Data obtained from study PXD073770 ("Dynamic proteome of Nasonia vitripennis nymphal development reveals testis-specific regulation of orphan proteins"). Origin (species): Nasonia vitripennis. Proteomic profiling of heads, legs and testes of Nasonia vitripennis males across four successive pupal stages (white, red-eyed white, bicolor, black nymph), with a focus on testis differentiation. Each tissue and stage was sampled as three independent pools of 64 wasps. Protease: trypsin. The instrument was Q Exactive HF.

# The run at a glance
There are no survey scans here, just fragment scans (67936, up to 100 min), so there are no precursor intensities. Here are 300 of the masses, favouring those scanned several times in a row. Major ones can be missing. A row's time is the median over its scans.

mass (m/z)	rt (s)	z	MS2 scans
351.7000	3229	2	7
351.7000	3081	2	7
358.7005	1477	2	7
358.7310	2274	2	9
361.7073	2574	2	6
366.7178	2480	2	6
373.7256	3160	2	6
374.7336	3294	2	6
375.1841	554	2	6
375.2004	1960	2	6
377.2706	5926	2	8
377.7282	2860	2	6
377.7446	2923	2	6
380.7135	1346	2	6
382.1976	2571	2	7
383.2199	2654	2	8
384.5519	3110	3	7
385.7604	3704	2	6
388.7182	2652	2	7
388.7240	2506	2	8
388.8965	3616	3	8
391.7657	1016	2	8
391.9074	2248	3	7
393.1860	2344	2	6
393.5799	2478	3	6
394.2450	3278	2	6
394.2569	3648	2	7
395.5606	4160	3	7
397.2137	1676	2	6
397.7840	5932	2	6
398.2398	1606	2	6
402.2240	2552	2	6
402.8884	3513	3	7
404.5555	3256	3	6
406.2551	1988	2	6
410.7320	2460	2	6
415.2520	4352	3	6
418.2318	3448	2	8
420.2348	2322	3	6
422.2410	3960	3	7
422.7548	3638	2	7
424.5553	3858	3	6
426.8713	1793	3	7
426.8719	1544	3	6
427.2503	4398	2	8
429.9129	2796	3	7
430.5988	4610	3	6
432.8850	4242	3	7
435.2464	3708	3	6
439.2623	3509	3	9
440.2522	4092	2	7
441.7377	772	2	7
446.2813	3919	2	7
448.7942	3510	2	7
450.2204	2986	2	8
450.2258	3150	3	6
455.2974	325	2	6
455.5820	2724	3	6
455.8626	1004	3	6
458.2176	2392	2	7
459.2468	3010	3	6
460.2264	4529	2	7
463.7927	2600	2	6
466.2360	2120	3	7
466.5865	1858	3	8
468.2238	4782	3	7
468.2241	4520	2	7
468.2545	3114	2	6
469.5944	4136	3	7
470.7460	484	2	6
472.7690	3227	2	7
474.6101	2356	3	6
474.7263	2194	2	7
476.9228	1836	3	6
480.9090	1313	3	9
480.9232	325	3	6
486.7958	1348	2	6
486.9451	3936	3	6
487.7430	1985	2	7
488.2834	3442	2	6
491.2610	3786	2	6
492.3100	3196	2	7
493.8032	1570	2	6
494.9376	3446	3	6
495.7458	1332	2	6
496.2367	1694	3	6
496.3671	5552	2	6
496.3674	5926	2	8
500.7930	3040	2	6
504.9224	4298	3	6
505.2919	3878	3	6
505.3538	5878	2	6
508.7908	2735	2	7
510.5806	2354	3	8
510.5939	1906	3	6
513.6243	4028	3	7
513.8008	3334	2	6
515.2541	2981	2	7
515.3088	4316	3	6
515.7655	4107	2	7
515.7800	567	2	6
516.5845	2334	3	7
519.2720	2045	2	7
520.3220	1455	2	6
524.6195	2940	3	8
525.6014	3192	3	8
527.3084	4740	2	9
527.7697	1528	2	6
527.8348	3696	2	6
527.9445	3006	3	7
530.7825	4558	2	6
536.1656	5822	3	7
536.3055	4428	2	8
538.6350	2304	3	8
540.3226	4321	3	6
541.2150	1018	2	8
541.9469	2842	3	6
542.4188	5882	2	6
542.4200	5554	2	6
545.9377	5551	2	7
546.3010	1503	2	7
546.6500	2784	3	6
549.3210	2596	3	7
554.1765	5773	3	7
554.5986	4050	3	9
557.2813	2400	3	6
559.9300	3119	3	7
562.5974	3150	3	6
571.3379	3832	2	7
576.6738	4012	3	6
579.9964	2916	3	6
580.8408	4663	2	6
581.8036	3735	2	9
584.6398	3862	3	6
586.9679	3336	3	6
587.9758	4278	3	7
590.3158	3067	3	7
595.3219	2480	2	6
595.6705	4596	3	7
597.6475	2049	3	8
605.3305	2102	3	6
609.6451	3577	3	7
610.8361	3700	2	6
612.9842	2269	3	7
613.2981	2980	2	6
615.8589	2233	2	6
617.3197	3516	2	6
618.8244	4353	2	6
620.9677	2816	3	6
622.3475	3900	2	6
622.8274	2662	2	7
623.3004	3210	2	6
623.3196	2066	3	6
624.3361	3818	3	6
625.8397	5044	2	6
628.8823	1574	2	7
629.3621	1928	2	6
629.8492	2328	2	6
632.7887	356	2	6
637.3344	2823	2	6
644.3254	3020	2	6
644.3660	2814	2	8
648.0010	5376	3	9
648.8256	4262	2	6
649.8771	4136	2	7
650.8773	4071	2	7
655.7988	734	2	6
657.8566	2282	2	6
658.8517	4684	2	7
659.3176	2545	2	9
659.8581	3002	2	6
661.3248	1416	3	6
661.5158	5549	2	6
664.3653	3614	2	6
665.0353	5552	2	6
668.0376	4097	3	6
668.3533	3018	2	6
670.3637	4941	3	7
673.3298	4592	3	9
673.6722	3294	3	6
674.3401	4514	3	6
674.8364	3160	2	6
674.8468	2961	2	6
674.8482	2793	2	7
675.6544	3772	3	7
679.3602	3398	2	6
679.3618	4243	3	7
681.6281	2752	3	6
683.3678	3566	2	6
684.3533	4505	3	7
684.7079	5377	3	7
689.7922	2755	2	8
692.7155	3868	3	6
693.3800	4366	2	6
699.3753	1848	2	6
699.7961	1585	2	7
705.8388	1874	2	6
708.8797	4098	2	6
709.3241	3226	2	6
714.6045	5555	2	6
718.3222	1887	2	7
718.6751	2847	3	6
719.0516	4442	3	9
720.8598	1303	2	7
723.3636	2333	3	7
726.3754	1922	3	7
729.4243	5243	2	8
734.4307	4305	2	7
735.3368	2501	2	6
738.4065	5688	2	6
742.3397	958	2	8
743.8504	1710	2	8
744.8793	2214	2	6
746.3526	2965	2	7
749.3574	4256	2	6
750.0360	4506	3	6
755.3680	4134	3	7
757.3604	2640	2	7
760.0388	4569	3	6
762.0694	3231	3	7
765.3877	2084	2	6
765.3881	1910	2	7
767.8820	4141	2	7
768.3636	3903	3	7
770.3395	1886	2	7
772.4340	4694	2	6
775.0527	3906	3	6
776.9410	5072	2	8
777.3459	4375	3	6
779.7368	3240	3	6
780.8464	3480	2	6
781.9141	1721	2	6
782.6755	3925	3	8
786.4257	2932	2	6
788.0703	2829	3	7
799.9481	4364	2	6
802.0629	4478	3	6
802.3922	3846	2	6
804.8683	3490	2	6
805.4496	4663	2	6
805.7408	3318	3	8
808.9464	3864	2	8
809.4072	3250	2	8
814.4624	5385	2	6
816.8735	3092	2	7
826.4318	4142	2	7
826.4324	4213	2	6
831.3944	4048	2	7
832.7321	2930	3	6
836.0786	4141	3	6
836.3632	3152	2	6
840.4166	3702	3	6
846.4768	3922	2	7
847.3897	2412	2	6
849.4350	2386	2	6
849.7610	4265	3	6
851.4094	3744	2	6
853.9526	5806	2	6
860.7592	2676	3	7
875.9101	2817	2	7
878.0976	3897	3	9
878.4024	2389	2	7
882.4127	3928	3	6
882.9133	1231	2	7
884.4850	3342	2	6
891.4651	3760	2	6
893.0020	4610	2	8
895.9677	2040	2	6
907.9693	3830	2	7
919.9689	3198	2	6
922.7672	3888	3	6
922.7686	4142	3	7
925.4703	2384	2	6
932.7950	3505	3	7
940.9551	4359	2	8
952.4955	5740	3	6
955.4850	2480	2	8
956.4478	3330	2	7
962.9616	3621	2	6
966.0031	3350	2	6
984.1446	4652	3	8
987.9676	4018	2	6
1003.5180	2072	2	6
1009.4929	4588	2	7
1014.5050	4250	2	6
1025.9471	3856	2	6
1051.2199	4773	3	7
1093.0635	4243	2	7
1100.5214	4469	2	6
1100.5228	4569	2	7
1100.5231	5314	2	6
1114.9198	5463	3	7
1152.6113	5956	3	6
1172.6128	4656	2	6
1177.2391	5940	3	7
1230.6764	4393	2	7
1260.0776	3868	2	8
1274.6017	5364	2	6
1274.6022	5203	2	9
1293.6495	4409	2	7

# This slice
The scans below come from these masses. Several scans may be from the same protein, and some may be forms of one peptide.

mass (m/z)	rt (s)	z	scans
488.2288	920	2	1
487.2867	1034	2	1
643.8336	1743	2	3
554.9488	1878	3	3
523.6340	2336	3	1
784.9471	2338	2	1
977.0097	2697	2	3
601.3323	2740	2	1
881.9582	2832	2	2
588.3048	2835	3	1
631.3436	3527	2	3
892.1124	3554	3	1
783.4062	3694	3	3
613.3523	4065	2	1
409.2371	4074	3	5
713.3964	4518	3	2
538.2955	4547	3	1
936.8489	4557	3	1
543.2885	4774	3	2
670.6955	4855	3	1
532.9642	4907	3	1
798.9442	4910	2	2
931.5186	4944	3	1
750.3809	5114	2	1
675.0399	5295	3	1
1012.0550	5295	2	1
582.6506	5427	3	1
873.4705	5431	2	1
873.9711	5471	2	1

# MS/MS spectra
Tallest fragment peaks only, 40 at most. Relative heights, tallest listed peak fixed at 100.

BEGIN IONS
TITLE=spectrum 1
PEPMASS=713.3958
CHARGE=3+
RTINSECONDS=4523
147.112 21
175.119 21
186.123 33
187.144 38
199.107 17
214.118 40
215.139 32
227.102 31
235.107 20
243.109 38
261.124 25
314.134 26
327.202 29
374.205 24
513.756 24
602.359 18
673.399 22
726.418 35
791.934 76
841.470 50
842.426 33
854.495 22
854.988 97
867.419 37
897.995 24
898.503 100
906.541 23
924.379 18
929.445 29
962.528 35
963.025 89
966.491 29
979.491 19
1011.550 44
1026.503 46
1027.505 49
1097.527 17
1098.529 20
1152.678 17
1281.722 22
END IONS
Assignments:
- y1 +K, 147.112
- y7, 906.541
- y9 +FV, 1152.678
- y10 +E, 1281.722
- y12 2+ +GI, 726.418
- y13 2+ +M, 791.934
- y14 2+ +V, 841.470
- y16 2+ +NQ, 962.528
- b2 +LT, 215.139
- a2, 187.144
Sequences that fit:
1) LTNQVMGIEFVKDQIFKK (90%)
From: Trifunctional enzyme subunit alpha, mitochondrial (A0A7M7GF85)
Probably co-isolated: VNLMVTVVDYDR/2 at m/z 712.37, with y1 175.119, b2 214.118, b3 327.202, y7 867.419, y8 966.491, y9 1097.527

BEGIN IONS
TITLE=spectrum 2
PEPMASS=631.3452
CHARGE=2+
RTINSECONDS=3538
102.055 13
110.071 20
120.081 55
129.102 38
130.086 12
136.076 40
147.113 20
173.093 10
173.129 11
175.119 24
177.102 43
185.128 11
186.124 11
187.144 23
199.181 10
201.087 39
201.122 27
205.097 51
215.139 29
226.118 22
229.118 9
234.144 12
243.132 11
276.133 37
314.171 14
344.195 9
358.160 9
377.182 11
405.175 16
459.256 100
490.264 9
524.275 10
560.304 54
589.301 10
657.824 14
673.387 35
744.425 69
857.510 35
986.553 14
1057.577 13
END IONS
Assignments:
- y1 +K, 147.113
- y2 +S, 234.144
- y4 +PQ, 459.256
- y5 +T, 560.304
- y6 +I, 673.387
- y7 +A, 744.425
- y8 +L, 857.510
- y9 +E, 986.553
- y10 +A, 1057.577
- b2 +GF, 205.097
- b3 +A, 276.133
- b4 +E, 405.175
- b6 +LA, 589.301
- y1-H2O, 129.102
- y1-NH3, 130.086
- y3-H2O, 344.195
- a2, 177.102
- a4, 377.182
- int AE-CO, 173.093
- int LA, 185.128
- int IT-CO, 187.144
- int AE, 201.087
- int IT, 215.139
- int PQ, 226.118
- int EL, 243.132
- int AEL, 314.171
- imm E, 102.055
- imm F, 120.081
Sequences that fit:
1) GFAELAITPQSK (99%)
From: Trifunctional enzyme subunit alpha, mitochondrial (A0A7M7GF85)

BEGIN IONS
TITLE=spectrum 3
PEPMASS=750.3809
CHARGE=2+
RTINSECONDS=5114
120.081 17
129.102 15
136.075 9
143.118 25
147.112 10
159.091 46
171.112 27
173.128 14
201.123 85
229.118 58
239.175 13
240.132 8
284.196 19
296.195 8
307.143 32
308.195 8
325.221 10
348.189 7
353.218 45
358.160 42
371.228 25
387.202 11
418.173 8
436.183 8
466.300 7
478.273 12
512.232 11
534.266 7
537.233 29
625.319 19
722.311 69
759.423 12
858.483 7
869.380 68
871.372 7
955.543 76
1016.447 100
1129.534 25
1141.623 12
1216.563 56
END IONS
Assignments:
- y1 +K, 147.112
- y2 +C[Carbamidomethyl], 307.143
- y3 +E, 436.183
- y4 +T, 537.233
- y6 +GQ, 722.311
- y7 +F, 869.380
- y8 +F, 1016.447
- y9 +L, 1129.534
- y10 +S, 1216.563
- b2 +GL, 171.112
- b3 +I, 284.196
- b4 +S, 371.228
- y1-H2O, 129.102
- y3-H2O, 418.173
- b4-H2O, 353.218
- b5-H2O, 466.300
- a2, 143.118
- int IS-CO, 173.128
- int IS, 201.123
- int SLF, 348.189
- imm F, 120.081
Sequences that fit:
1) GLISLFFGQTEC[Carbamidomethyl]K (99%)
From: Trifunctional enzyme subunit alpha, mitochondrial (A0A7M7GF85)
Probably co-isolated: DLEWPVDEALLAK/2 at m/z 749.89, with b2 229.118, b3 358.160, y7 759.423, y9 955.543, y10 1141.623

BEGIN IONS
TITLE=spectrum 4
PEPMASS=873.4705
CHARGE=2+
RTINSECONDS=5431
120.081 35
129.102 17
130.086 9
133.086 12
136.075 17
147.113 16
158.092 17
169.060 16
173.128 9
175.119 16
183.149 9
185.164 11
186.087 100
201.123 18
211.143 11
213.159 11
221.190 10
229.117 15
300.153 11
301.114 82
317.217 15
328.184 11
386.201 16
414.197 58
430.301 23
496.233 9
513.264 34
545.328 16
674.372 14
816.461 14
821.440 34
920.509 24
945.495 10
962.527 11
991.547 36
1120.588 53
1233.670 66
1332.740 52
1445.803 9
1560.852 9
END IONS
Assignments:
- y1 +K, 147.113
- y3 +GI, 317.217
- y4 +L, 430.301
- y5 +D, 545.328
- y6 +E, 674.372
- y7 +F, 821.440
- y8 +V, 920.509
- y9 +A, 991.547
- y10 +E, 1120.588
- y11 +I, 1233.670
- y12 +V, 1332.740
- y14 +DI, 1560.852
- b2 +NA, 186.087
- b3 +D, 301.114
- b4 +I, 414.197
- b5 +V, 513.264
- y1-H2O, 129.102
- y1-NH3, 130.086
- b2-NH3, 169.060
- a2, 158.092
- a4, 386.201
- int IV-CO, 185.164
- int DI-CO, 201.123
- int IV, 213.159
- int DI, 229.117
- int ADI, 300.153
- int DIV, 328.184
- imm F, 120.081
Sequences that fit:
1) NADIVIEAVFEDLGIK (99%)
From: Trifunctional enzyme subunit alpha, mitochondrial (A0A7M7GF85)

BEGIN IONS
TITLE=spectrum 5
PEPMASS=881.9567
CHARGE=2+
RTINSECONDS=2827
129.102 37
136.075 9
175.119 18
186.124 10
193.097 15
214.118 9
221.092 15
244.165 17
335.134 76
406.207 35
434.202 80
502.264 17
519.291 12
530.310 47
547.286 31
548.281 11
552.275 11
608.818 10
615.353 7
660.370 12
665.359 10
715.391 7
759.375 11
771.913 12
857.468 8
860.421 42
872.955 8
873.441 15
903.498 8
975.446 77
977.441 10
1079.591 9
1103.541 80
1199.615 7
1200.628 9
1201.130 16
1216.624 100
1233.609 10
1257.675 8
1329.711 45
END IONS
Assignments:
- y1 +R, 175.119
- y7, 759.375
- y8 +T, 860.421
- y9 +D, 975.446
- y10 +K, 1103.541
- y10 2+, 552.275
- y11 +L, 1216.624
- y11 2+, 608.818
- y12 +I, 1329.711
- y12 2+, 665.359
- y14 2+ +NV, 771.913
- b2 +GY, 221.092
- b3 +N, 335.134
- b4 +V, 434.202
- b5 +I, 547.286
- b6 +L, 660.370
- b8 +KD, 903.498
- b11 +TND, 1233.609
- a2, 193.097
- a4, 406.207
- a5, 519.291
- parent-H2O 2+, 872.955
- parent-NH3 2+, 873.441
- int NV-CO, 186.124
- int NV, 214.118
- imm Y, 136.075
Sequences that fit:
1) GYNVILKDTNDAGLNR (99%)
From: Trifunctional enzyme subunit alpha, mitochondrial (A0A7M7GF85)

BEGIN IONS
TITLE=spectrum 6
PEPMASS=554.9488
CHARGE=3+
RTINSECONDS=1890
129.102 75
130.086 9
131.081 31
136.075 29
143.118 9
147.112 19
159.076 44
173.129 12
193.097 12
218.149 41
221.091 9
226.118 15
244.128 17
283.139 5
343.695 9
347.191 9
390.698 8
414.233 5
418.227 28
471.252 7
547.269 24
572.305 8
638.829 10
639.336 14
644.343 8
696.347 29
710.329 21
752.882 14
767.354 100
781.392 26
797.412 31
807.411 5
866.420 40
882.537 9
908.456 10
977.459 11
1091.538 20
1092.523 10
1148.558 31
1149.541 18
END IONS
Assignments:
- y1 +K, 147.112
- y2 +A, 218.149
- y3 +E, 347.191
- y4 +A, 418.227
- y5 +E, 547.269
- y6 +Y, 710.329
- y7 +G, 767.354
- y8 +V, 866.420
- y10 +PQ, 1091.538
- y11 +G, 1148.558
- y12 2+ +K, 638.829
- y13 2+ +D, 696.347
- y14 2+ +L, 752.882
- y15 2+ +G, 781.392
- b2 +TG, 159.076
- b6, 572.305
- b8 +PQ, 797.412
- y1-H2O, 129.102
- y1-NH3, 130.086
- y9-NH3, 977.459
- b8-NH3 2+, 390.698
- a2, 131.081
- int GY-CO, 193.097
- int GY, 221.091
- int PQ, 226.118
- int DK, 244.128
- int GPQ, 283.139
- int GLDK, 414.233
- imm Y, 136.075
- y12 2+ M+1, 639.336
Sequences that fit:
1) TGLDKGPQVGYEAEAK (99%)
From: Trifunctional enzyme subunit alpha, mitochondrial (A0A7M7GF85)

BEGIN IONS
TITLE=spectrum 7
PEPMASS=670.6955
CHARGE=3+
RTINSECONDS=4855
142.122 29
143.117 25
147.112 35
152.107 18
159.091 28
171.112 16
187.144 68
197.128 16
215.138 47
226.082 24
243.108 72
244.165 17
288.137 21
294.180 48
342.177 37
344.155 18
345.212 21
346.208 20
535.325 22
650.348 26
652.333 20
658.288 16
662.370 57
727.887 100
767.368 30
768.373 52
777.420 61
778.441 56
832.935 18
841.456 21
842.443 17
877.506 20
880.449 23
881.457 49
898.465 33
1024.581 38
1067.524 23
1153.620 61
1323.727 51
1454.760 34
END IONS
Compared with scan 1, this peptide measures about 128.10 Da lighter. Shared peaks include scan 1's b2 and y1. Moved by the same mass, divided by the ion's charge: that scan's y7 to 778.441 (y6 here), y9 to 1024.581 (y8 here), y10 to 1153.620 (y9 here), y12 2+ to 662.370 (y11 2+ here), y13 2+ to 727.887 (y12 2+ here).
Assignments:
- y1 +K, 147.112
- y2 +F, 294.180
- y4 +QI, 535.325
- y5 +D, 650.348
- y6 +K, 778.441
- y7 +V, 877.506
- y8 +F, 1024.581
- y9 +E, 1153.620
- y11 +GI, 1323.727
- y11 2+, 662.370
- y12 +M, 1454.760
- y12 2+, 727.887
- y13 2+ +V, 777.420
- y14 2+ +Q, 841.456
- y15 2+ +N, 898.465
- b2 +LT, 215.138
- y14-NH3 2+, 832.935
- b2-H2O, 197.128
- a2, 187.144
- int GI-CO, 143.117
- int GI, 171.112
- int NQ, 243.108
- int VMG, 288.137
- int NQV, 342.177
- int TNQ, 344.155
Sequences that fit:
1) LTNQVMGIEFVKDQIFK (99%)
From: Trifunctional enzyme subunit alpha, mitochondrial (A0A7M7GF85)

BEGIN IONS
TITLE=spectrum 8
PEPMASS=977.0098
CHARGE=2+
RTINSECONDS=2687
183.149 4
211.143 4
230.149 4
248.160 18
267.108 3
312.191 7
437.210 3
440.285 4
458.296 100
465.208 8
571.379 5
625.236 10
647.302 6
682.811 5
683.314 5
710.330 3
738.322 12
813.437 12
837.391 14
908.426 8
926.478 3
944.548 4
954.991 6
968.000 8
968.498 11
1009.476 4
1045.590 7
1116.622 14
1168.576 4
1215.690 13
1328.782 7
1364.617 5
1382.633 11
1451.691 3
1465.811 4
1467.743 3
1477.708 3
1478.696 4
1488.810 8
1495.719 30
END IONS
Assignments:
- y2 +TK, 248.160
- y4 +PI, 458.296
- y5 +I, 571.379
- y10, 1045.590
- y11 +A, 1116.622
- y12 +V, 1215.690
- y13 +I, 1328.782
- y14 +C[Carbamidomethyl], 1488.810
- y15 2+ +H, 813.437
- y17 2+ +PE, 926.478
- b4, 465.208
- b5 +C[Carbamidomethyl], 625.236
- b6 +I, 738.322
- b7 +V, 837.391
- b8 +A, 908.426
- b9 +T, 1009.476
- b13, 1382.633
- b14 +I, 1495.719
- y2-H2O, 230.149
- y4-H2O, 440.285
- b12-H2O 2+, 647.302
- b13-H2O, 1364.617
- b13-H2O 2+, 682.811
- b14-H2O, 1477.708
- b14-NH3, 1478.696
- a4, 437.210
- a6, 710.330
- parent-H2O 2+, 968.000
- parent-NH3 2+, 968.498
- int IP-CO, 183.149
- int IP, 211.143
- int EH, 267.108
- int PIT, 312.191
- b13-H2O 2+ M+1, 683.314
Sequences that fit:
1) TPEHC[Carbamidomethyl]IVATNTSAIPITK (99%)
From: Trifunctional enzyme subunit alpha, mitochondrial (A0A7M7GF85)

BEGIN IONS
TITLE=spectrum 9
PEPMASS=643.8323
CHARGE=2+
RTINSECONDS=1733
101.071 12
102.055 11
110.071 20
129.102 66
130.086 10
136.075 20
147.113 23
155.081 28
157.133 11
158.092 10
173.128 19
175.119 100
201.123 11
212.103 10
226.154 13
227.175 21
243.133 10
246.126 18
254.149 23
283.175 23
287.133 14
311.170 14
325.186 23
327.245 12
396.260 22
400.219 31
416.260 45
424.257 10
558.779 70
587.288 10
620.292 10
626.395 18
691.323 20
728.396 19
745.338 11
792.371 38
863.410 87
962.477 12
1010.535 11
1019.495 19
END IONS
Assignments:
- y1 +K, 147.113
- y5, 620.292
- y6 +A, 691.323
- y7 +T, 792.371
- y8 +A, 863.410
- y9 +V, 962.477
- y10 +G, 1019.495
- y11 2+ +P, 558.779
- y12 2+ +G, 587.288
- b4, 325.186
- b5 +V, 424.257
- y1-H2O, 129.102
- y1-NH3, 130.086
- a5, 396.260
- int GPG, 212.103
- int PGV, 254.149
- int GPGV, 311.170
- imm E, 102.055
Sequences that fit:
1) LGPGVATAEENTK (99%)
From: Trifunctional enzyme subunit alpha, mitochondrial (A0A7M7GF85)

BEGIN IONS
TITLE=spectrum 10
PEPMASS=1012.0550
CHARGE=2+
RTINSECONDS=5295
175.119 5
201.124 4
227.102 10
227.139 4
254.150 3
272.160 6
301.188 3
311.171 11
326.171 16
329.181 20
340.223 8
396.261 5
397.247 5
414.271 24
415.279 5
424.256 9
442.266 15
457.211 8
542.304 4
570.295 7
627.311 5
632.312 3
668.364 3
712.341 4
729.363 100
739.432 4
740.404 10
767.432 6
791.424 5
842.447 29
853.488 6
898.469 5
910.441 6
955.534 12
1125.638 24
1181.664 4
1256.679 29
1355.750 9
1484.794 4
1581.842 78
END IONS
Assignments:
- y1 +R, 175.119
- y7, 632.312
- y8 +P, 729.363
- y9 +L, 842.447
- y10 +L, 955.534
- y12 +LG, 1125.638
- y13 +M, 1256.679
- y14 +V, 1355.750
- y15 +E, 1484.794
- y16 +P, 1581.842
- y16 2+, 791.424
- b3 +TGL, 272.160
- b4 +G, 329.181
- b5 +L, 442.266
- b7 +PE, 668.364
- b8 +V, 767.432
- b9 +M, 898.469
- b12 +LGL, 1181.664
- y8-NH3, 712.341
- b3-H2O, 254.150
- b4-H2O, 311.171
- b5-H2O, 424.256
- a4, 301.188
- a5, 414.271
- a8, 739.432
- int PE, 227.102
- int PEV, 326.171
- int PEVM, 457.211
- int PEVML, 570.295
Sequences that fit:
1) TGLGLPEVMLGLLPGGGGTQR (99%)
From: Trifunctional enzyme subunit alpha, mitochondrial (A0A7M7GF85)

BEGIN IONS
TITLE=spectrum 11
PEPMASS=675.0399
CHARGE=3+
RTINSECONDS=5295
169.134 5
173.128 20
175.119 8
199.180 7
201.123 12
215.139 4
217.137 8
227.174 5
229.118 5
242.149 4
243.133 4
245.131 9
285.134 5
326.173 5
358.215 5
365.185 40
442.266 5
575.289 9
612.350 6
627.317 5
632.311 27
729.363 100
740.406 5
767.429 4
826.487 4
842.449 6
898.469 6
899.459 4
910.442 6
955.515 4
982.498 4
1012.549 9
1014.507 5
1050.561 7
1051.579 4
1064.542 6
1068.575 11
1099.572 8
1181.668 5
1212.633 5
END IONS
The same neutral mass as scan 10, in a different charge state and at about the same time. Recurring here: scan 10's b5, b8, b9, b12, y1, y7, y8 and y9.
Assignments:
- y1 +R, 175.119
- y6, 575.289
- y7 +G, 632.311
- y8 +P, 729.363
- y8 2+, 365.185
- y9 +L, 842.449
- y11 +GL, 1012.549
- b5, 442.266
- b8 +PEV, 767.429
- b9 +M, 898.469
- b11 +LG, 1068.575
- b12 +L, 1181.668
- b11-H2O, 1050.561
- int LL-CO, 199.180
- int EV-CO, 201.123
- int ML-CO, 217.137
- int LL, 227.174
- int EV, 229.118
- int ML, 245.131
- int PEV, 326.173
- int PEVMLG, 627.317
Sequences that fit:
1) TGLGLPEVMLGLLPGGGGTQR (99%)
From: Trifunctional enzyme subunit alpha, mitochondrial (A0A7M7GF85)

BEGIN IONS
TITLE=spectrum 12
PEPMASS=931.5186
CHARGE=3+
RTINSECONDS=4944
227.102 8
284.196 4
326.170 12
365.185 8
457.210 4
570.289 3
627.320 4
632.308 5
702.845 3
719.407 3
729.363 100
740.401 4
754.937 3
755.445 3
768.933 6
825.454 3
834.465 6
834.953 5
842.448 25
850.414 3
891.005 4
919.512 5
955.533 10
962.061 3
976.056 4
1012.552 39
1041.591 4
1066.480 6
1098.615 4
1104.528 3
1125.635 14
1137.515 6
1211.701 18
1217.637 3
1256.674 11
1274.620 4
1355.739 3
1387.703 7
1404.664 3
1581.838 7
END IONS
Relative to scan 11, the neutral mass is about 769.44 Da heavier. Shared peaks include scan 11's y7, y8, y8 2+, y9 and y11. Moved by the same mass: scan 11's b5 to 1211.701 (b12 here).
Assignments:
- y7, 632.308
- y8 +P, 729.363
- y8 2+, 365.185
- y9 +L, 842.448
- y10 +L, 955.533
- y11 +G, 1012.552
- y12 +L, 1125.635
- y13 +M, 1256.674
- y14 +V, 1355.739
- y16 +PE, 1581.838
- b3 +IAV, 284.196
- b10, 1041.591
- b11 +G, 1098.615
- b12 +L, 1211.701
- b14 2+ +PE, 719.407
- b15 2+ +V, 768.933
- b17 2+ +ML, 891.005
- b18 2+ +G, 919.512
- b19 2+ +L, 976.056
- b16-H2O 2+, 825.454
- int PE, 227.102
- int PEV, 326.170
- int PEVM, 457.210
- int PEVMLG, 627.320
Sequences that fit:
1) IAVKDDKTGLGLPEVMLGLLPGGGGTQR (90%)
From: Trifunctional enzyme subunit alpha, mitochondrial (A0A7M7GF85)

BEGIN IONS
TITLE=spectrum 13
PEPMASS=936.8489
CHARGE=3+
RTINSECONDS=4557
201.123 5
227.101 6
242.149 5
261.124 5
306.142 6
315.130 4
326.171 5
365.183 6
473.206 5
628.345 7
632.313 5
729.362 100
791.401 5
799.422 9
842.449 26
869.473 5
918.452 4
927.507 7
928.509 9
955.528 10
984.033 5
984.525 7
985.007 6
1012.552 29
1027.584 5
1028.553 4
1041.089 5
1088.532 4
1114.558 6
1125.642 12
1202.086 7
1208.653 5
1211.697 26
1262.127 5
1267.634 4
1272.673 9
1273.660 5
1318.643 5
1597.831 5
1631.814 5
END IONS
Compared with scan 12, this peptide measures about 15.99 Da heavier. Recurring here: scan 12's b12, y7, y8, y8 2+, y9, y10, y11 and y12. Shifted by that mass, divided by the ion's charge: scan 12's b18 2+ to 927.507, b19 2+ to 984.033, y13 to 1272.673, y16 to 1597.831.
Assignments:
- y7, 632.313
- y8 +P, 729.362
- y8 2+, 365.183
- y9 +L, 842.449
- y10 +L, 955.528
- y11 +G, 1012.552
- y12 +L, 1125.642
- y13 +M[Oxidation], 1272.673
- y16 +PEV, 1597.831
- y16 2+, 799.422
- b9, 928.509
- b12 +LGL, 1211.697
- b18 2+, 927.507
- b19 2+ +L, 984.033
- int PE, 227.101
- int M[Oxidation]L, 261.124
- int PEV, 326.171
- int PEVM[Oxidation], 473.206
Sequences that fit:
1) IAVKDDKTGLGLPEVM[Oxidation]LGLLPGGGGTQR (90%)
From: Trifunctional enzyme subunit alpha, mitochondrial (A0A7M7GF85)

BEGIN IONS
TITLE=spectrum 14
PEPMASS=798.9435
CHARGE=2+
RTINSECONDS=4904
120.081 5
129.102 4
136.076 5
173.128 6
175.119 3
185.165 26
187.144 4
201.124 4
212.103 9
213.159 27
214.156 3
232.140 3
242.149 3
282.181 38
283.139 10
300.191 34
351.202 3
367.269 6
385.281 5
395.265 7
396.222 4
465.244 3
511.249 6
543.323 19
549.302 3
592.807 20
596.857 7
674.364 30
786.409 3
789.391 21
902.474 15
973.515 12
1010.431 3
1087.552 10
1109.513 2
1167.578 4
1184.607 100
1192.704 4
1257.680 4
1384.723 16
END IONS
Assignments:
- y1 +R, 175.119
- y2 +G, 232.140
- y5 +PLT, 543.323
- y6 +M, 674.364
- y7 +D, 789.391
- y8 +L, 902.474
- y9 +A, 973.515
- y10 +N, 1087.552
- y11 +P, 1184.607
- y11 2+, 592.807
- y13 +SL, 1384.723
- b2 +LV, 213.159
- b3 +S, 300.191
- y11-NH3, 1167.578
- b3-H2O, 282.181
- b4-H2O, 395.265
- a2, 185.165
- int SL-CO, 173.128
- int SL, 201.124
- int PN, 212.103
- int PNA, 283.139
- int LPNA, 396.222
- int PNALD, 511.249
Sequences that fit:
1) LVSLPNALDMPLTGR (99%)
From: Trifunctional enzyme subunit alpha, mitochondrial (A0A7M7GF85)
Probably co-isolated: TIQFVDWC[Carbamidomethyl]PTGFK/2 at m/z 799.89, with y3 351.202, y5 549.302, y8 1010.431, y9 1109.513

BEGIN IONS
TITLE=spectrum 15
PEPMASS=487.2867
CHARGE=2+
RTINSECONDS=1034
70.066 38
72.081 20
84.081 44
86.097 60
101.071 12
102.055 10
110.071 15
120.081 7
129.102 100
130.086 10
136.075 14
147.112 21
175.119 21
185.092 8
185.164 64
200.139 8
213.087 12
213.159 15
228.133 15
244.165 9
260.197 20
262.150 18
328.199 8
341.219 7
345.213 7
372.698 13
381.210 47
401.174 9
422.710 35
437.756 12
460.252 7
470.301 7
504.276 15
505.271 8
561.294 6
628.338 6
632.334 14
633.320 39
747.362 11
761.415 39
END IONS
Assignments:
- y1 +R, 175.119
- y2 +S, 262.150
- y4 +IE, 504.276
- y5 +E, 633.320
- y6 +K, 761.415
- y6 2+, 381.210
- y7 2+ +I, 437.756
- b2 +VI, 213.159
- b4 +KE, 470.301
- y6-NH3 2+, 372.698
- a2, 185.164
- imm V, 72.081
- imm K-NH3, 84.081
- imm L/I, 86.097
- imm E, 102.055
Sequences that fit:
1) VIKEIESR (99%)
From: Trifunctional enzyme subunit alpha, mitochondrial (A0A7M7GF85)
Probably co-isolated: GAPDATGEVR/2 at m/z 486.74, with y4 460.252, y5 561.294, y6 632.334, y7 747.362

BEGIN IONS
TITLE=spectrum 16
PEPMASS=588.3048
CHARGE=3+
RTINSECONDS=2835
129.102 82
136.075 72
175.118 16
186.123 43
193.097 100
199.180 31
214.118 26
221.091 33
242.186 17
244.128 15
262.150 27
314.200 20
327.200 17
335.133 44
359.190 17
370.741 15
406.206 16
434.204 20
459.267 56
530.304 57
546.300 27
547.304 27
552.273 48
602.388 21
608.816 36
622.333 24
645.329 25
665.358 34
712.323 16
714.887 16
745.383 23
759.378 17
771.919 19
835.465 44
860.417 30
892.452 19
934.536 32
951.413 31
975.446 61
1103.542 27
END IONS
Same neutral mass as scan 5, in a different charge state and at about the same time. Recurring here: that scan's y7, y8, y9, y10, y10 2+, y11 2+, y12 2+ and y14 2+.
Assignments:
- y1 +R, 175.118
- y4 +GLN, 459.267
- y5 +A, 530.304
- y6 +D, 645.329
- y7 +N, 759.378
- y8 +T, 860.417
- y9 +D, 975.446
- y10 +K, 1103.542
- y10 2+, 552.273
- y11 2+ +L, 608.816
- y12 2+ +I, 665.358
- y13 2+ +V, 714.887
- y14 2+ +N, 771.919
- b2 +GY, 221.091
- b3 +N, 335.133
- b4 +V, 434.204
- a2, 193.097
- a4, 406.206
- int NV-CO, 186.123
- int NV, 214.118
- int LK, 242.186
- int KD, 244.128
- int NVI, 327.200
- imm Y, 136.075
Sequences that fit:
1) GYNVILKDTNDAGLNR (90%)
From: Trifunctional enzyme subunit alpha, mitochondrial (A0A7M7GF85)

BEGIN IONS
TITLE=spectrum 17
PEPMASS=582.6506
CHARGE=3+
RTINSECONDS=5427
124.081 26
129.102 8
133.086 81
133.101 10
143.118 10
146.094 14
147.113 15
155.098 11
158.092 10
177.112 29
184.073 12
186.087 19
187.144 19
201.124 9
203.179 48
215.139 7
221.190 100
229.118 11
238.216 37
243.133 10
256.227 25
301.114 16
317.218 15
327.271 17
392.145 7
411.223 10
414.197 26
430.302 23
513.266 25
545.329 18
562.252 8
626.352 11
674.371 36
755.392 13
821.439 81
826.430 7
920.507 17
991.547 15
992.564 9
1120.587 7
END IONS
The same neutral mass as scan 4, in a different charge state and at about the same time. Recurring here: that scan's y3, y4, y5, y6, y7, y8, y9 and y10.
Assignments:
- y1 +K, 147.113
- y3 +GI, 317.218
- y4 +L, 430.302
- y5 +D, 545.329
- y6 +E, 674.371
- y7 +F, 821.439
- y7 2+, 411.223
- y8 +V, 920.507
- y9 +A, 991.547
- y10 +E, 1120.587
- b2 +NA, 186.087
- b3 +D, 301.114
- b4 +I, 414.197
- b5 +V, 513.266
- b6 +I, 626.352
- b7 +E, 755.392
- b8 +A, 826.430
- y1-H2O, 129.102
- a2, 158.092
- int DI-CO, 201.124
- int IE-CO, 215.139
- int DI, 229.118
- int IE, 243.133
- int FED, 392.145
Sequences that fit:
1) NADIVIEAVFEDLGIK (99%)
From: Trifunctional enzyme subunit alpha, mitochondrial (A0A7M7GF85)

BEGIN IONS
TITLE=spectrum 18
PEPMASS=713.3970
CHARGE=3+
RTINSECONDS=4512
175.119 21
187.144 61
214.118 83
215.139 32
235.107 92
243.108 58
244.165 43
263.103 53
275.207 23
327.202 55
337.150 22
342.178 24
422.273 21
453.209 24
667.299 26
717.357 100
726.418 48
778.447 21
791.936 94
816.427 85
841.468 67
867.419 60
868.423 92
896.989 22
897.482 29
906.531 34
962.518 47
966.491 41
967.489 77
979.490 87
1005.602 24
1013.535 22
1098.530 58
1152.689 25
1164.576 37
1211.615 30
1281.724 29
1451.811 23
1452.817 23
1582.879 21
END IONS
The same precursor as scan 1 and at about the same time. Recurring here: that scan's b2, y7, y9, y10, y12 2+, y13 2+, y14 2+ and y16 2+.
Assignments:
- y2 +KK, 275.207
- y3 +F, 422.273
- y6 +DQI, 778.447
- y7 +K, 906.531
- y8 +V, 1005.602
- y9 +F, 1152.689
- y10 +E, 1281.724
- y12 +GI, 1451.811
- y12 2+, 726.418
- y13 +M, 1582.879
- y13 2+, 791.936
- y14 2+ +V, 841.468
- y16 2+ +NQ, 962.518
- b2 +LT, 215.139
- y15-NH3 2+, 896.989
- a2, 187.144
- int NQV, 342.178
- y15-NH3 2+ M+1, 897.482
- y12 M+1, 1452.817
Sequences that fit:
1) LTNQVMGIEFVKDQIFKK (99%)
From: Trifunctional enzyme subunit alpha, mitochondrial (A0A7M7GF85)
Probably co-isolated: VNLMVTVVDYDR/2 at m/z 712.37, with y1 175.119, b2 214.118, b3 327.202, y3 453.209, y5 667.299, y7 867.419, y8 966.491

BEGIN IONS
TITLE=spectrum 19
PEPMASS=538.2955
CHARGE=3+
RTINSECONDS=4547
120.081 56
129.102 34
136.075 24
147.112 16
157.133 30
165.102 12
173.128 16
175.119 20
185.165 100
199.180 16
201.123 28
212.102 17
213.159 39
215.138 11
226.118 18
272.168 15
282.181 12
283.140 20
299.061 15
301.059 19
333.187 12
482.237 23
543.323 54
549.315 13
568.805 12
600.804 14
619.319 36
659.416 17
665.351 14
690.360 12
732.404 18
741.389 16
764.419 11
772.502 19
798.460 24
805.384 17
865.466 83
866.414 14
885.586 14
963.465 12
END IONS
Relative to scan 14, the neutral mass is about 15.99 Da heavier. The peaks in common include scan 14's b2, y1 and y5. Shifted by that mass, divided by the ion's charge: that scan's y6 to 690.360, y7 to 805.384, y11 2+ to 600.804.
Assignments:
- y1 +R, 175.119
- y3 +TG, 333.187
- y5 +PL, 543.323
- y5 2+, 272.168
- y6 +M[Oxidation], 690.360
- y7 +D, 805.384
- y11 2+, 600.804
- b2 +LV, 213.159
- y11-CH4SO 2+, 568.805
- y14-H2O 2+, 741.389
- b3-H2O, 282.181
- a2, 185.165
- int PNA, 283.140
Sequences that fit:
1) LVSLPNALDM[Oxidation]PLTGR (99%)
From: Trifunctional enzyme subunit alpha, mitochondrial (A0A7M7GF85)

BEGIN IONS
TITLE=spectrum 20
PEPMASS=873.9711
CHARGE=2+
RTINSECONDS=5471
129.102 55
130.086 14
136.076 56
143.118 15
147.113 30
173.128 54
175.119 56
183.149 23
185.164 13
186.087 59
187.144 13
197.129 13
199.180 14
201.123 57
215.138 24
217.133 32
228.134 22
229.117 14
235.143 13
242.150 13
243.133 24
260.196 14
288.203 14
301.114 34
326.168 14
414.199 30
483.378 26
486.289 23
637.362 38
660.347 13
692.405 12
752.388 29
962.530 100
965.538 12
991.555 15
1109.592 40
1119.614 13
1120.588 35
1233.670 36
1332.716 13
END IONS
Assignments:
- y1 +K, 147.113
- y2 +I, 260.196
- y9, 991.555
- y10 +E, 1120.588
- y11 +I, 1233.670
- b2 +NA, 186.087
- b3 +D, 301.114
- b4 +I, 414.199
- y1-H2O, 129.102
- y1-NH3, 130.086
Sequences that fit:
1) NADIVIEAVFEDLGIK as its M+1 isotope (99%)
From: Trifunctional enzyme subunit alpha, mitochondrial (A0A7M7GF85)

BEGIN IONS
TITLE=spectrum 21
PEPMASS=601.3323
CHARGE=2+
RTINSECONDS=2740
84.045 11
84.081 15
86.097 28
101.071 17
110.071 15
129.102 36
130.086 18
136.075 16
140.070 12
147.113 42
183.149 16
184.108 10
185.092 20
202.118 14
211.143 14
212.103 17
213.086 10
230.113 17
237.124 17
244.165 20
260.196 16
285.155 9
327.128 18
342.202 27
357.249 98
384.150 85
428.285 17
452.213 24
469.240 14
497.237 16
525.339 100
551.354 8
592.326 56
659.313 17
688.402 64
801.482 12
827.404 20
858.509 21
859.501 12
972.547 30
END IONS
Assignments:
- y1 +K, 147.113
- y2 +L, 260.196
- y3 +P, 357.249
- y4 +A, 428.285
- y5 +P, 525.339
- y6 +Y, 688.402
- y7 +L, 801.482
- y8 +G, 858.509
- y9 +N, 972.547
- b2 +QT, 230.113
- y1-H2O, 129.102
- y1-NH3, 130.086
- b2-H2O, 212.103
- b2-NH3, 213.086
- b3-NH3, 327.128
- b4-NH3, 384.150
- b5-NH3, 497.237
- b6-H2O, 659.313
- b8-H2O, 827.404
- a1, 101.071
- a2, 202.118
- parent-H2O 2+, 592.326
- int PL-CO, 183.149
- int PL, 211.143
- int NGL, 285.155
- imm Q-NH3, 84.045
- imm K-NH3, 84.081
- imm L/I, 86.097
- imm Y, 136.075
Sequences that fit:
1) QTNGLYPAPLK (99%)
From: Trifunctional enzyme subunit alpha, mitochondrial (A0A7M7GF85)

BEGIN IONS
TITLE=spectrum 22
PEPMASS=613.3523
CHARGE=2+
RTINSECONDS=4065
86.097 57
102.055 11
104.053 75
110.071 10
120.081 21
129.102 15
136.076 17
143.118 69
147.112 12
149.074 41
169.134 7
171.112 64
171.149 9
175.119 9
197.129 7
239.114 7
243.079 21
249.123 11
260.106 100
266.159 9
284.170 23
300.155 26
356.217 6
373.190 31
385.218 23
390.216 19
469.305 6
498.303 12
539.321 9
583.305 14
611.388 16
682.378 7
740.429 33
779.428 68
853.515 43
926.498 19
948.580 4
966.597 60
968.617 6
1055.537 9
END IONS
Assignments:
- y1 +K, 147.112
- y2 +H, 284.170
- y3 +T, 385.218
- y4 +I, 498.303
- y5 +I, 611.388
- y6 +E, 740.429
- y7 +L, 853.515
- y8 +L, 966.597
- b2 +MQ, 260.106
- b3 +L, 373.190
- y1-H2O, 129.102
- y2-H2O, 266.159
- y8-H2O, 948.580
- y9-NH3 2+, 539.321
- b2-NH3, 243.079
- int TH, 239.114
- int LLE, 356.217
- int LLEI, 469.305
- imm L/I, 86.097
- imm E, 102.055
- imm M, 104.053
- imm H, 110.071
Sequences that fit:
1) MQLLEIITHK (99%)
From: Trifunctional enzyme subunit alpha, mitochondrial (A0A7M7GF85)
Probably co-isolated: GLEFPVSYSVK/2 at m/z 613.33, with b2 171.112, b3 300.155, y5 583.305, y6 682.378, y7 779.428, y8 926.498, y9 1055.537

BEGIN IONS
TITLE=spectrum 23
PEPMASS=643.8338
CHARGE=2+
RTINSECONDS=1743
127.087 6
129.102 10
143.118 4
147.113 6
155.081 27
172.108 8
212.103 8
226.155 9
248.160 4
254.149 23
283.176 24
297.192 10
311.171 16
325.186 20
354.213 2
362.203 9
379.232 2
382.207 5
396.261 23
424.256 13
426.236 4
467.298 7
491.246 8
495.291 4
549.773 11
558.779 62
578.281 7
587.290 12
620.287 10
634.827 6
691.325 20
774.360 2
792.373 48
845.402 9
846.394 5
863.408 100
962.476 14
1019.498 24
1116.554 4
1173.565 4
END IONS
The same precursor as scan 9 and at about the same time. Recurring here: scan 9's y5, y6, y7, y8, y9, y10, y11 2+ and y12 2+.
Assignments:
- y1 +K, 147.113
- y2 +T, 248.160
- y3 +N, 362.203
- y4 +E, 491.246
- y5 +E, 620.287
- y6 +A, 691.325
- y7 +T, 792.373
- y8 +A, 863.408
- y9 +V, 962.476
- y10 +G, 1019.498
- y11 +P, 1116.554
- y11 2+, 558.779
- y12 +G, 1173.565
- y12 2+, 587.290
- b4, 325.186
- b5 +V, 424.256
- b6 +A, 495.291
- y1-H2O, 129.102
- y7-H2O, 774.360
- y8-H2O, 845.402
- y11-H2O 2+, 549.773
- y12-H2O 2+, 578.281
- a2, 143.118
- a4, 297.192
- a5, 396.261
- a6, 467.298
- parent-H2O 2+, 634.827
- int GP-CO, 127.087
- int GP, 155.081
- int GPG, 212.103
- int PGV, 254.149
- int GPGV, 311.171
- int PGVAT, 426.236
Sequences that fit:
1) LGPGVATAEENTK (99%)
From: Trifunctional enzyme subunit alpha, mitochondrial (A0A7M7GF85)

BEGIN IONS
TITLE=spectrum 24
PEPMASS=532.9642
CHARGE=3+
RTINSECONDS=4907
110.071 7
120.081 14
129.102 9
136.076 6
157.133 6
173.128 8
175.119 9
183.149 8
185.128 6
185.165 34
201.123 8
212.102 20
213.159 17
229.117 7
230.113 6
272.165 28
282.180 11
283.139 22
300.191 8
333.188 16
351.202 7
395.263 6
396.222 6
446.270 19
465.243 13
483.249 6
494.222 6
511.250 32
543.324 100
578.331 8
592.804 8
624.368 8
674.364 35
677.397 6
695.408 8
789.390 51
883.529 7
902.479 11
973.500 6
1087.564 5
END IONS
Same neutral mass as scan 14, in a different charge state and at about the same time. The peaks in common include scan 14's b3, y1, y5, y6, y7, y8, y10 and y11 2+.
Assignments:
- y1 +R, 175.119
- y3 +TG, 333.188
- y4 +L, 446.270
- y5 +P, 543.324
- y5 2+, 272.165
- y6 +M, 674.364
- y7 +D, 789.390
- y8 +L, 902.479
- y10 +NA, 1087.564
- y11 2+ +P, 592.804
- b2 +LV, 213.159
- b3 +S, 300.191
- b6 +LPN, 624.368
- b7 +A, 695.408
- b3-H2O, 282.180
- b4-H2O, 395.263
- b7-H2O, 677.397
- a2, 185.165
- int AL-CO, 157.133
- int SL-CO, 173.128
- int AL, 185.128
- int SL, 201.123
- int PN, 212.102
- int LD, 229.117
- int PNA, 283.139
- int LPNA, 396.222
- int PNALD, 511.250
Sequences that fit:
1) LVSLPNALDMPLTGR (99%)
From: Trifunctional enzyme subunit alpha, mitochondrial (A0A7M7GF85)

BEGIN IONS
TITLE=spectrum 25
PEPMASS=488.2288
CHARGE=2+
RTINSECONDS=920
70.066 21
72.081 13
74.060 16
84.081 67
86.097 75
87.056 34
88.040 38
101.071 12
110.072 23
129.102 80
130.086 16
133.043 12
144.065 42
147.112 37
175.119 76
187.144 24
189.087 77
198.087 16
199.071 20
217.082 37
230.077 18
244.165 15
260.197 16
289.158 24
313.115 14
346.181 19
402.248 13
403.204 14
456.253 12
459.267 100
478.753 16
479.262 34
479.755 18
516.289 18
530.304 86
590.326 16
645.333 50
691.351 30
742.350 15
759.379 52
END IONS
Against scan 16, this peptide measures about 787.45 Da lighter. The peaks in common include that scan's y1, y4, y5, y6 and y7.
Assignments:
- y1 +R, 175.119
- y2 +N, 289.158
- y3 +L, 402.248
- y4 +G, 459.267
- y5 +A, 530.304
- y6 +D, 645.333
- y7 +N, 759.379
- b2 +DT, 217.082
- y7-NH3, 742.350
- b2-H2O, 199.071
- b3-H2O, 313.115
- a1, 88.040
- a2, 189.087
- int ND, 230.077
- imm T, 74.060
- imm L/I, 86.097
- imm N, 87.056
Sequences that fit:
1) DTNDAGLNR (99%)
From: Trifunctional enzyme subunit alpha, mitochondrial (A0A7M7GF85)

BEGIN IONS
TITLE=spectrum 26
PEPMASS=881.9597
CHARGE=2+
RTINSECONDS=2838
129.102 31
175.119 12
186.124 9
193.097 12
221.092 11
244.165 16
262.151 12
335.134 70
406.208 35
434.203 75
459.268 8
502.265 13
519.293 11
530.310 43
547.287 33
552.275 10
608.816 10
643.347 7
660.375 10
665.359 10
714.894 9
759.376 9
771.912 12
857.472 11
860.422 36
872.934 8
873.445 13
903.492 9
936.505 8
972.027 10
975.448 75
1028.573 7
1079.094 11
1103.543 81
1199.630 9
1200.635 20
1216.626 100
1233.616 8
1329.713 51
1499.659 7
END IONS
The same precursor as scan 5 and at about the same time. Shared peaks include scan 5's y9, y10, y10 2+, y11, y11 2+, y12, y12 2+ and y14 2+.
Assignments:
- y1 +R, 175.119
- y4 +GLN, 459.268
- y5 +A, 530.310
- y7 +ND, 759.376
- y8 +T, 860.422
- y9 +D, 975.448
- y10 +K, 1103.543
- y10 2+, 552.275
- y11 +L, 1216.626
- y11 2+, 608.816
- y12 +I, 1329.713
- y12 2+, 665.359
- y13 2+ +V, 714.894
- y14 2+ +N, 771.912
- b2 +GY, 221.092
- b3 +N, 335.134
- b4 +V, 434.203
- b5 +I, 547.287
- b6 +L, 660.375
- b8 +KD, 903.492
- b11 +TND, 1233.616
- b6-NH3, 643.347
- a2, 193.097
- a4, 406.208
- a5, 519.293
- parent-NH3 2+, 873.445
Sequences that fit:
1) GYNVILKDTNDAGLNR (99%)
From: Trifunctional enzyme subunit alpha, mitochondrial (A0A7M7GF85)

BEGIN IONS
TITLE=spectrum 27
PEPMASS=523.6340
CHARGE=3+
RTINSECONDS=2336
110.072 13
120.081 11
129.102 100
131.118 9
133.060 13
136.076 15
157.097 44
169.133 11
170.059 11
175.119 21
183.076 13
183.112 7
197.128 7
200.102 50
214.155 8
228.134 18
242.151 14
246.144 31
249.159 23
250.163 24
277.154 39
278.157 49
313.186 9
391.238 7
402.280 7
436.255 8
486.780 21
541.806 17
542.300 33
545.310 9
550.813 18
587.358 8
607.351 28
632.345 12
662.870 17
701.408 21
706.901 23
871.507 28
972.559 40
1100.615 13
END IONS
Assignments:
- y1 +R, 175.119
- y3 +VK, 402.280
- y5 +NA, 587.358
- y6 +N, 701.408
- y8 +GL, 871.507
- y8 2+, 436.255
- y9 +T, 972.559
- y9 2+, 486.780
- y10 +Q, 1100.615
- y10 2+, 550.813
- y11 2+ +I, 607.351
- y13 2+ +AQ, 706.901
- b2 +GV, 157.097
- b3 +A, 228.134
- y10-H2O 2+, 541.806
- y10-NH3 2+, 542.300
- y12-NH3 2+, 662.870
- a2, 129.102
- int AQ, 200.102
- int QI-CO, 214.155
- int QI, 242.151
- int AQI, 313.186
Sequences that fit:
1) GVAQIQTGLNNAVKR (99%)
From: Trifunctional enzyme subunit alpha, mitochondrial (A0A7M7GF85)

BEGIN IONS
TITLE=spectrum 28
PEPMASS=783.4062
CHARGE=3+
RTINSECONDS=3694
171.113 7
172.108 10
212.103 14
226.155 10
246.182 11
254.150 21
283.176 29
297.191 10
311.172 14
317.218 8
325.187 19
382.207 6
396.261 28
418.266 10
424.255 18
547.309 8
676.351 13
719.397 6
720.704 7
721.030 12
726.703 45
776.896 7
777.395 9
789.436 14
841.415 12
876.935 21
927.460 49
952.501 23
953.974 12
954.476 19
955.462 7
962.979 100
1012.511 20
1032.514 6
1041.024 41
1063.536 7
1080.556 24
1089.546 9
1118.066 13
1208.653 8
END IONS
Compared with scan 23, the neutral mass is about 1061.54 Da heavier. The peaks in common include that scan's b4 and b5. Moved by the same mass, divided by the ion's charge: scan 23's y1 to 1208.653 (y10 here), y11 2+ to 1089.546 (y20 2+ here), y12 2+ to 1118.066 (y21 2+ here).
Assignments:
- y2 +VK, 246.182
- y3 +A, 317.218
- y4 +T, 418.266
- y5 +E, 547.309
- y6 +E, 676.351
- y7 +L, 789.436
- y8 +Y, 952.501
- y9 +Q, 1080.556
- y10 +K, 1208.653
- y13 2+ +ENT, 776.896
- y14 2+ +E, 841.415
- y15 2+ +A, 876.935
- y16 2+ +T, 927.460
- y17 2+ +A, 962.979
- y18 2+ +V, 1012.511
- y19 2+ +G, 1041.024
- y20 2+ +P, 1089.546
- y20 3+, 726.703
- y21 2+ +G, 1118.066
- b2 +LG, 171.113
- b4 +PG, 325.187
- b5 +V, 424.255
- y9-NH3, 1063.536
- y17-H2O 2+, 953.974
- y19-NH3 2+, 1032.514
- a4, 297.191
- a5, 396.261
- parent-H2O 3+, 777.395
- int GPG, 212.103
- int PGV, 254.150
- int GPGV, 311.172
- y17-H2O 2+ M+1, 954.476
Sequences that fit:
1) LGPGVATAEENTKQYLEETAVK (99%)
From: Trifunctional enzyme subunit alpha, mitochondrial (A0A7M7GF85)

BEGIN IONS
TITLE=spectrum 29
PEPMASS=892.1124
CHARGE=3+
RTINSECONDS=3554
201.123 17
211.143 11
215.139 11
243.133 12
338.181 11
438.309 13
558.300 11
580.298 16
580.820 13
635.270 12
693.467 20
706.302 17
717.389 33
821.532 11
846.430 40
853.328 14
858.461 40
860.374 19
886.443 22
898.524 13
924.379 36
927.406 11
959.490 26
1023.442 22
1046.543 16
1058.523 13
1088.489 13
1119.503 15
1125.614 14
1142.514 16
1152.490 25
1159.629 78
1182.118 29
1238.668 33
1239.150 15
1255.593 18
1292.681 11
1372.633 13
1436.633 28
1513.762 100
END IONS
Assignments:
- y2 +YR, 338.181
- y4 +C[Carbamidomethyl]H, 635.270
- y5 +A, 706.302
- y6 +M[Oxidation], 853.328
- y7 +A, 924.379
- y8 +V, 1023.442
- y9 +E, 1152.490
- y13, 1436.633
- y17 2+, 927.406
- b4, 438.309
- b7 +AAI, 693.467
- b8 +Q, 821.532
- b11 +GSC[Carbamidomethyl], 1125.614
- b12 +L, 1238.668
- y9-CH4SO, 1088.489
- y13-CH4SO, 1372.633
- b4-NH3 2+, 211.143
- parent-NH3 3+, 886.443
Sequences that fit:
1) KPIVAAIQGSC[Carbamidomethyl]LGGGLEVAM[Oxidation]AC[Carbamidomethyl]HYR (99%)
From: Trifunctional enzyme subunit alpha, mitochondrial (A0A7M7GF85)

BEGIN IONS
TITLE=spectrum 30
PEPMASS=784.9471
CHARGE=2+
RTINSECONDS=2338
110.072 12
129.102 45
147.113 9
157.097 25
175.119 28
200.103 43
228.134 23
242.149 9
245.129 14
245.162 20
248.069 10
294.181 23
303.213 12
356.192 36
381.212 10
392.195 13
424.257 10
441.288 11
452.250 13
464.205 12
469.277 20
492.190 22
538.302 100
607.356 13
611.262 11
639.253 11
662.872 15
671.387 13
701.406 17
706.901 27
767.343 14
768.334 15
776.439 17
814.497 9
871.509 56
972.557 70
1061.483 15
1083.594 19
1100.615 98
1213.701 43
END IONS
Same neutral mass as scan 27, at another charge and at about the same time. Recurring here: that scan's b3, y1, y6, y8, y9, y10, y11 2+ and y13 2+.
Assignments:
- y1 +R, 175.119
- y2 +K, 303.213
- y6, 701.406
- y8 +GL, 871.509
- y9 +T, 972.557
- y10 +Q, 1100.615
- y11 +I, 1213.701
- y11 2+, 607.356
- y12 2+ +Q, 671.387
- y13 2+ +A, 706.901
- b2 +GV, 157.097
- b3 +A, 228.134
- b4 +Q, 356.192
- b5 +I, 469.277
- y10-NH3, 1083.594
- y12-NH3 2+, 662.872
- b5-NH3, 452.250
- a2, 129.102
- parent-NH3 2+, 776.439
- int AQ, 200.103
- int QI, 242.149
Sequences that fit:
1) GVAQIQTGLNNAVKR (99%)
From: Trifunctional enzyme subunit alpha, mitochondrial (A0A7M7GF85)

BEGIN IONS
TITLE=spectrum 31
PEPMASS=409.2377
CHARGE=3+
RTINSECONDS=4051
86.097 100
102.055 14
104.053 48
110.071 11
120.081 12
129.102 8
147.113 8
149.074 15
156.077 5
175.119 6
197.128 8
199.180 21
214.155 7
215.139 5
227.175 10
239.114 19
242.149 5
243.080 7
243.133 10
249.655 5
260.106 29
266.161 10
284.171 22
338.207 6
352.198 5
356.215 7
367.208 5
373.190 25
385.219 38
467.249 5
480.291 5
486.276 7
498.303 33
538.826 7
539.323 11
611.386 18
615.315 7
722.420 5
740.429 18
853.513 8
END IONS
Same neutral mass as scan 22, in a different charge state and at about the same time. Shared peaks include that scan's b3, y1, y2, y3, y4, y5, y6 and y7.
Assignments:
- y1 +K, 147.113
- y2 +H, 284.171
- y3 +T, 385.219
- y4 +I, 498.303
- y4 2+, 249.655
- y5 +I, 611.386
- y6 +E, 740.429
- y7 +L, 853.513
- b2 +MQ, 260.106
- b3 +L, 373.190
- b4 +L, 486.276
- b5 +E, 615.315
- y1-H2O, 129.102
- y2-H2O, 266.161
- y3-H2O, 367.208
- y4-H2O, 480.291
- y6-H2O, 722.420
- y9-H2O 2+, 538.826
- y9-NH3 2+, 539.323
- b2-NH3, 243.080
- int IT-H2O, 197.128
- int LL-CO, 199.180
- int QL-CO, 214.155
- int IT, 215.139
- int LL, 227.175
- int TH, 239.114
- int QL, 242.149
- int LE, 243.133
- int LLE-H2O, 338.207
- int ITH, 352.198
- int LLE, 356.215
- imm L/I, 86.097
- imm E, 102.055
- imm M, 104.053
- imm H, 110.071
Sequences that fit:
1) MQLLEIITHK (99%)
From: Trifunctional enzyme subunit alpha, mitochondrial (A0A7M7GF85)

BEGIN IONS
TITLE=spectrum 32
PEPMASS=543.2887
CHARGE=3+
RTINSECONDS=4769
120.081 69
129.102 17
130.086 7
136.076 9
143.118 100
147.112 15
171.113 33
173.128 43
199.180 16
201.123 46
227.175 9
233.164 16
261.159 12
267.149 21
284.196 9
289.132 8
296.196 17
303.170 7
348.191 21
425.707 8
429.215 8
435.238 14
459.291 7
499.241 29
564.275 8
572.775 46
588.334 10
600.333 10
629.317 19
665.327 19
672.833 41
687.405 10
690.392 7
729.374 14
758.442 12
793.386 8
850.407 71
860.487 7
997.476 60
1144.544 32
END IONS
Compared with scan 3, this peptide measures about 128.10 Da heavier. Shared peaks include scan 3's b2, b3 and y1. Moved by the same mass: scan 3's y2 to 435.238 (y3 here), y3 to 564.275 (y4 here), y4 to 665.327 (y5 here), y6 to 850.407 (y7 here), y7 to 997.476 (y8 here).
Assignments:
- y1 +K, 147.112
- y3 +C[Carbamidomethyl]K, 435.238
- y4 +E, 564.275
- y5 +T, 665.327
- y6 +Q, 793.386
- y7 +G, 850.407
- y7 2+, 425.707
- y8 +F, 997.476
- y8 2+, 499.241
- y9 +F, 1144.544
- y9 2+, 572.775
- y10 2+ +L, 629.317
- y11 2+ +S, 672.833
- y12 2+ +I, 729.374
- b2 +GL, 171.113
- b3 +I, 284.196
- y1-H2O, 129.102
- y1-NH3, 130.086
- a2, 143.118
- int IS-CO, 173.128
- int LI-CO, 199.180
- int IS, 201.123
- int LI, 227.175
- int LF-CO, 233.164
- int LF, 261.159
- int C[Carbamidomethyl]K, 289.132
- int SLF, 348.191
- imm F, 120.081
Sequences that fit:
1) GLISLFFGQTEC[Carbamidomethyl]KK (99%)
From: Trifunctional enzyme subunit alpha, mitochondrial (A0A7M7GF85)
Probably co-isolated: NSQLASVAVAVEGAALK/3 at m/z 543.30, with y5 459.291, y6 588.334, y7 687.405, y8 758.442

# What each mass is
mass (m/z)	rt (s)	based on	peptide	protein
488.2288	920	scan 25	DTNDAGLNR	Trifunctional enzyme subunit alpha, mitochondrial (A0A7M7GF85)
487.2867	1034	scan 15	VIKEIESR	Trifunctional enzyme subunit alpha, mitochondrial (A0A7M7GF85)
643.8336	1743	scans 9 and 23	LGPGVATAEENTK	Trifunctional enzyme subunit alpha, mitochondrial (A0A7M7GF85)
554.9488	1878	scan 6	TGLDKGPQVGYEAEAK	Trifunctional enzyme subunit alpha, mitochondrial (A0A7M7GF85)
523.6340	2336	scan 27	GVAQIQTGLNNAVKR	Trifunctional enzyme subunit alpha, mitochondrial (A0A7M7GF85)
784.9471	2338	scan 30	GVAQIQTGLNNAVKR	Trifunctional enzyme subunit alpha, mitochondrial (A0A7M7GF85)
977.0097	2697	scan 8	TPEHC[Carbamidomethyl]IVATNTSAIPITK	Trifunctional enzyme subunit alpha, mitochondrial (A0A7M7GF85)
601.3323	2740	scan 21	QTNGLYPAPLK	Trifunctional enzyme subunit alpha, mitochondrial (A0A7M7GF85)
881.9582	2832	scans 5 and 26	GYNVILKDTNDAGLNR	Trifunctional enzyme subunit alpha, mitochondrial (A0A7M7GF85)
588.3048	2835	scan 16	GYNVILKDTNDAGLNR	Trifunctional enzyme subunit alpha, mitochondrial (A0A7M7GF85)
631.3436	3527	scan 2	GFAELAITPQSK	Trifunctional enzyme subunit alpha, mitochondrial (A0A7M7GF85)
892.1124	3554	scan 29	KPIVAAIQGSC[Carbamidomethyl]LGGGLEVAM[Oxidation]AC[Carbamidomethyl]HYR	Trifunctional enzyme subunit alpha, mitochondrial (A0A7M7GF85)
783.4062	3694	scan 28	LGPGVATAEENTKQYLEETAVK	Trifunctional enzyme subunit alpha, mitochondrial (A0A7M7GF85)
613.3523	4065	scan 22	MQLLEIITHK	Trifunctional enzyme subunit alpha, mitochondrial (A0A7M7GF85)
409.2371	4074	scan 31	MQLLEIITHK	Trifunctional enzyme subunit alpha, mitochondrial (A0A7M7GF85)
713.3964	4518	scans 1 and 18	LTNQVMGIEFVKDQIFKK	Trifunctional enzyme subunit alpha, mitochondrial (A0A7M7GF85)
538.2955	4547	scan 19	LVSLPNALDM[Oxidation]PLTGR	Trifunctional enzyme subunit alpha, mitochondrial (A0A7M7GF85)
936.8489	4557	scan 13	IAVKDDKTGLGLPEVM[Oxidation]LGLLPGGGGTQR	Trifunctional enzyme subunit alpha, mitochondrial (A0A7M7GF85)
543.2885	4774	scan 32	GLISLFFGQTEC[Carbamidomethyl]KK	Trifunctional enzyme subunit alpha, mitochondrial (A0A7M7GF85)
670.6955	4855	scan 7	LTNQVMGIEFVKDQIFK	Trifunctional enzyme subunit alpha, mitochondrial (A0A7M7GF85)
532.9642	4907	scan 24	LVSLPNALDMPLTGR	Trifunctional enzyme subunit alpha, mitochondrial (A0A7M7GF85)
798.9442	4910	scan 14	LVSLPNALDMPLTGR	Trifunctional enzyme subunit alpha, mitochondrial (A0A7M7GF85)
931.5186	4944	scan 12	IAVKDDKTGLGLPEVMLGLLPGGGGTQR	Trifunctional enzyme subunit alpha, mitochondrial (A0A7M7GF85)
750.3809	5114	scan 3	GLISLFFGQTEC[Carbamidomethyl]K	Trifunctional enzyme subunit alpha, mitochondrial (A0A7M7GF85)
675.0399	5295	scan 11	TGLGLPEVMLGLLPGGGGTQR	Trifunctional enzyme subunit alpha, mitochondrial (A0A7M7GF85)
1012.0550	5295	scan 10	TGLGLPEVMLGLLPGGGGTQR	Trifunctional enzyme subunit alpha, mitochondrial (A0A7M7GF85)
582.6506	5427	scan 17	NADIVIEAVFEDLGIK	Trifunctional enzyme subunit alpha, mitochondrial (A0A7M7GF85)
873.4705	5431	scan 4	NADIVIEAVFEDLGIK	Trifunctional enzyme subunit alpha, mitochondrial (A0A7M7GF85)
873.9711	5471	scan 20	NADIVIEAVFEDLGIK as its M+1 isotope	Trifunctional enzyme subunit alpha, mitochondrial (A0A7M7GF85)

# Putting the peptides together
- Scans 1, 2, 3, 4, 5, 6, 7, 8, 9, 10, 11, 12, 13, 14, 15, 16, 17, 18, 19, 20, 21, 22, 23, 24, 25, 26, 27, 28, 29, 30, 31 and 32: 20 peptides of Trifunctional enzyme subunit alpha, mitochondrial (A0A7M7GF85). These scans cover residues 136-188, 192-206, 226-247, 270-287, 295-305, 312-353, 386-416, 442-457, 460-485 and 508-517 of its 765 residues.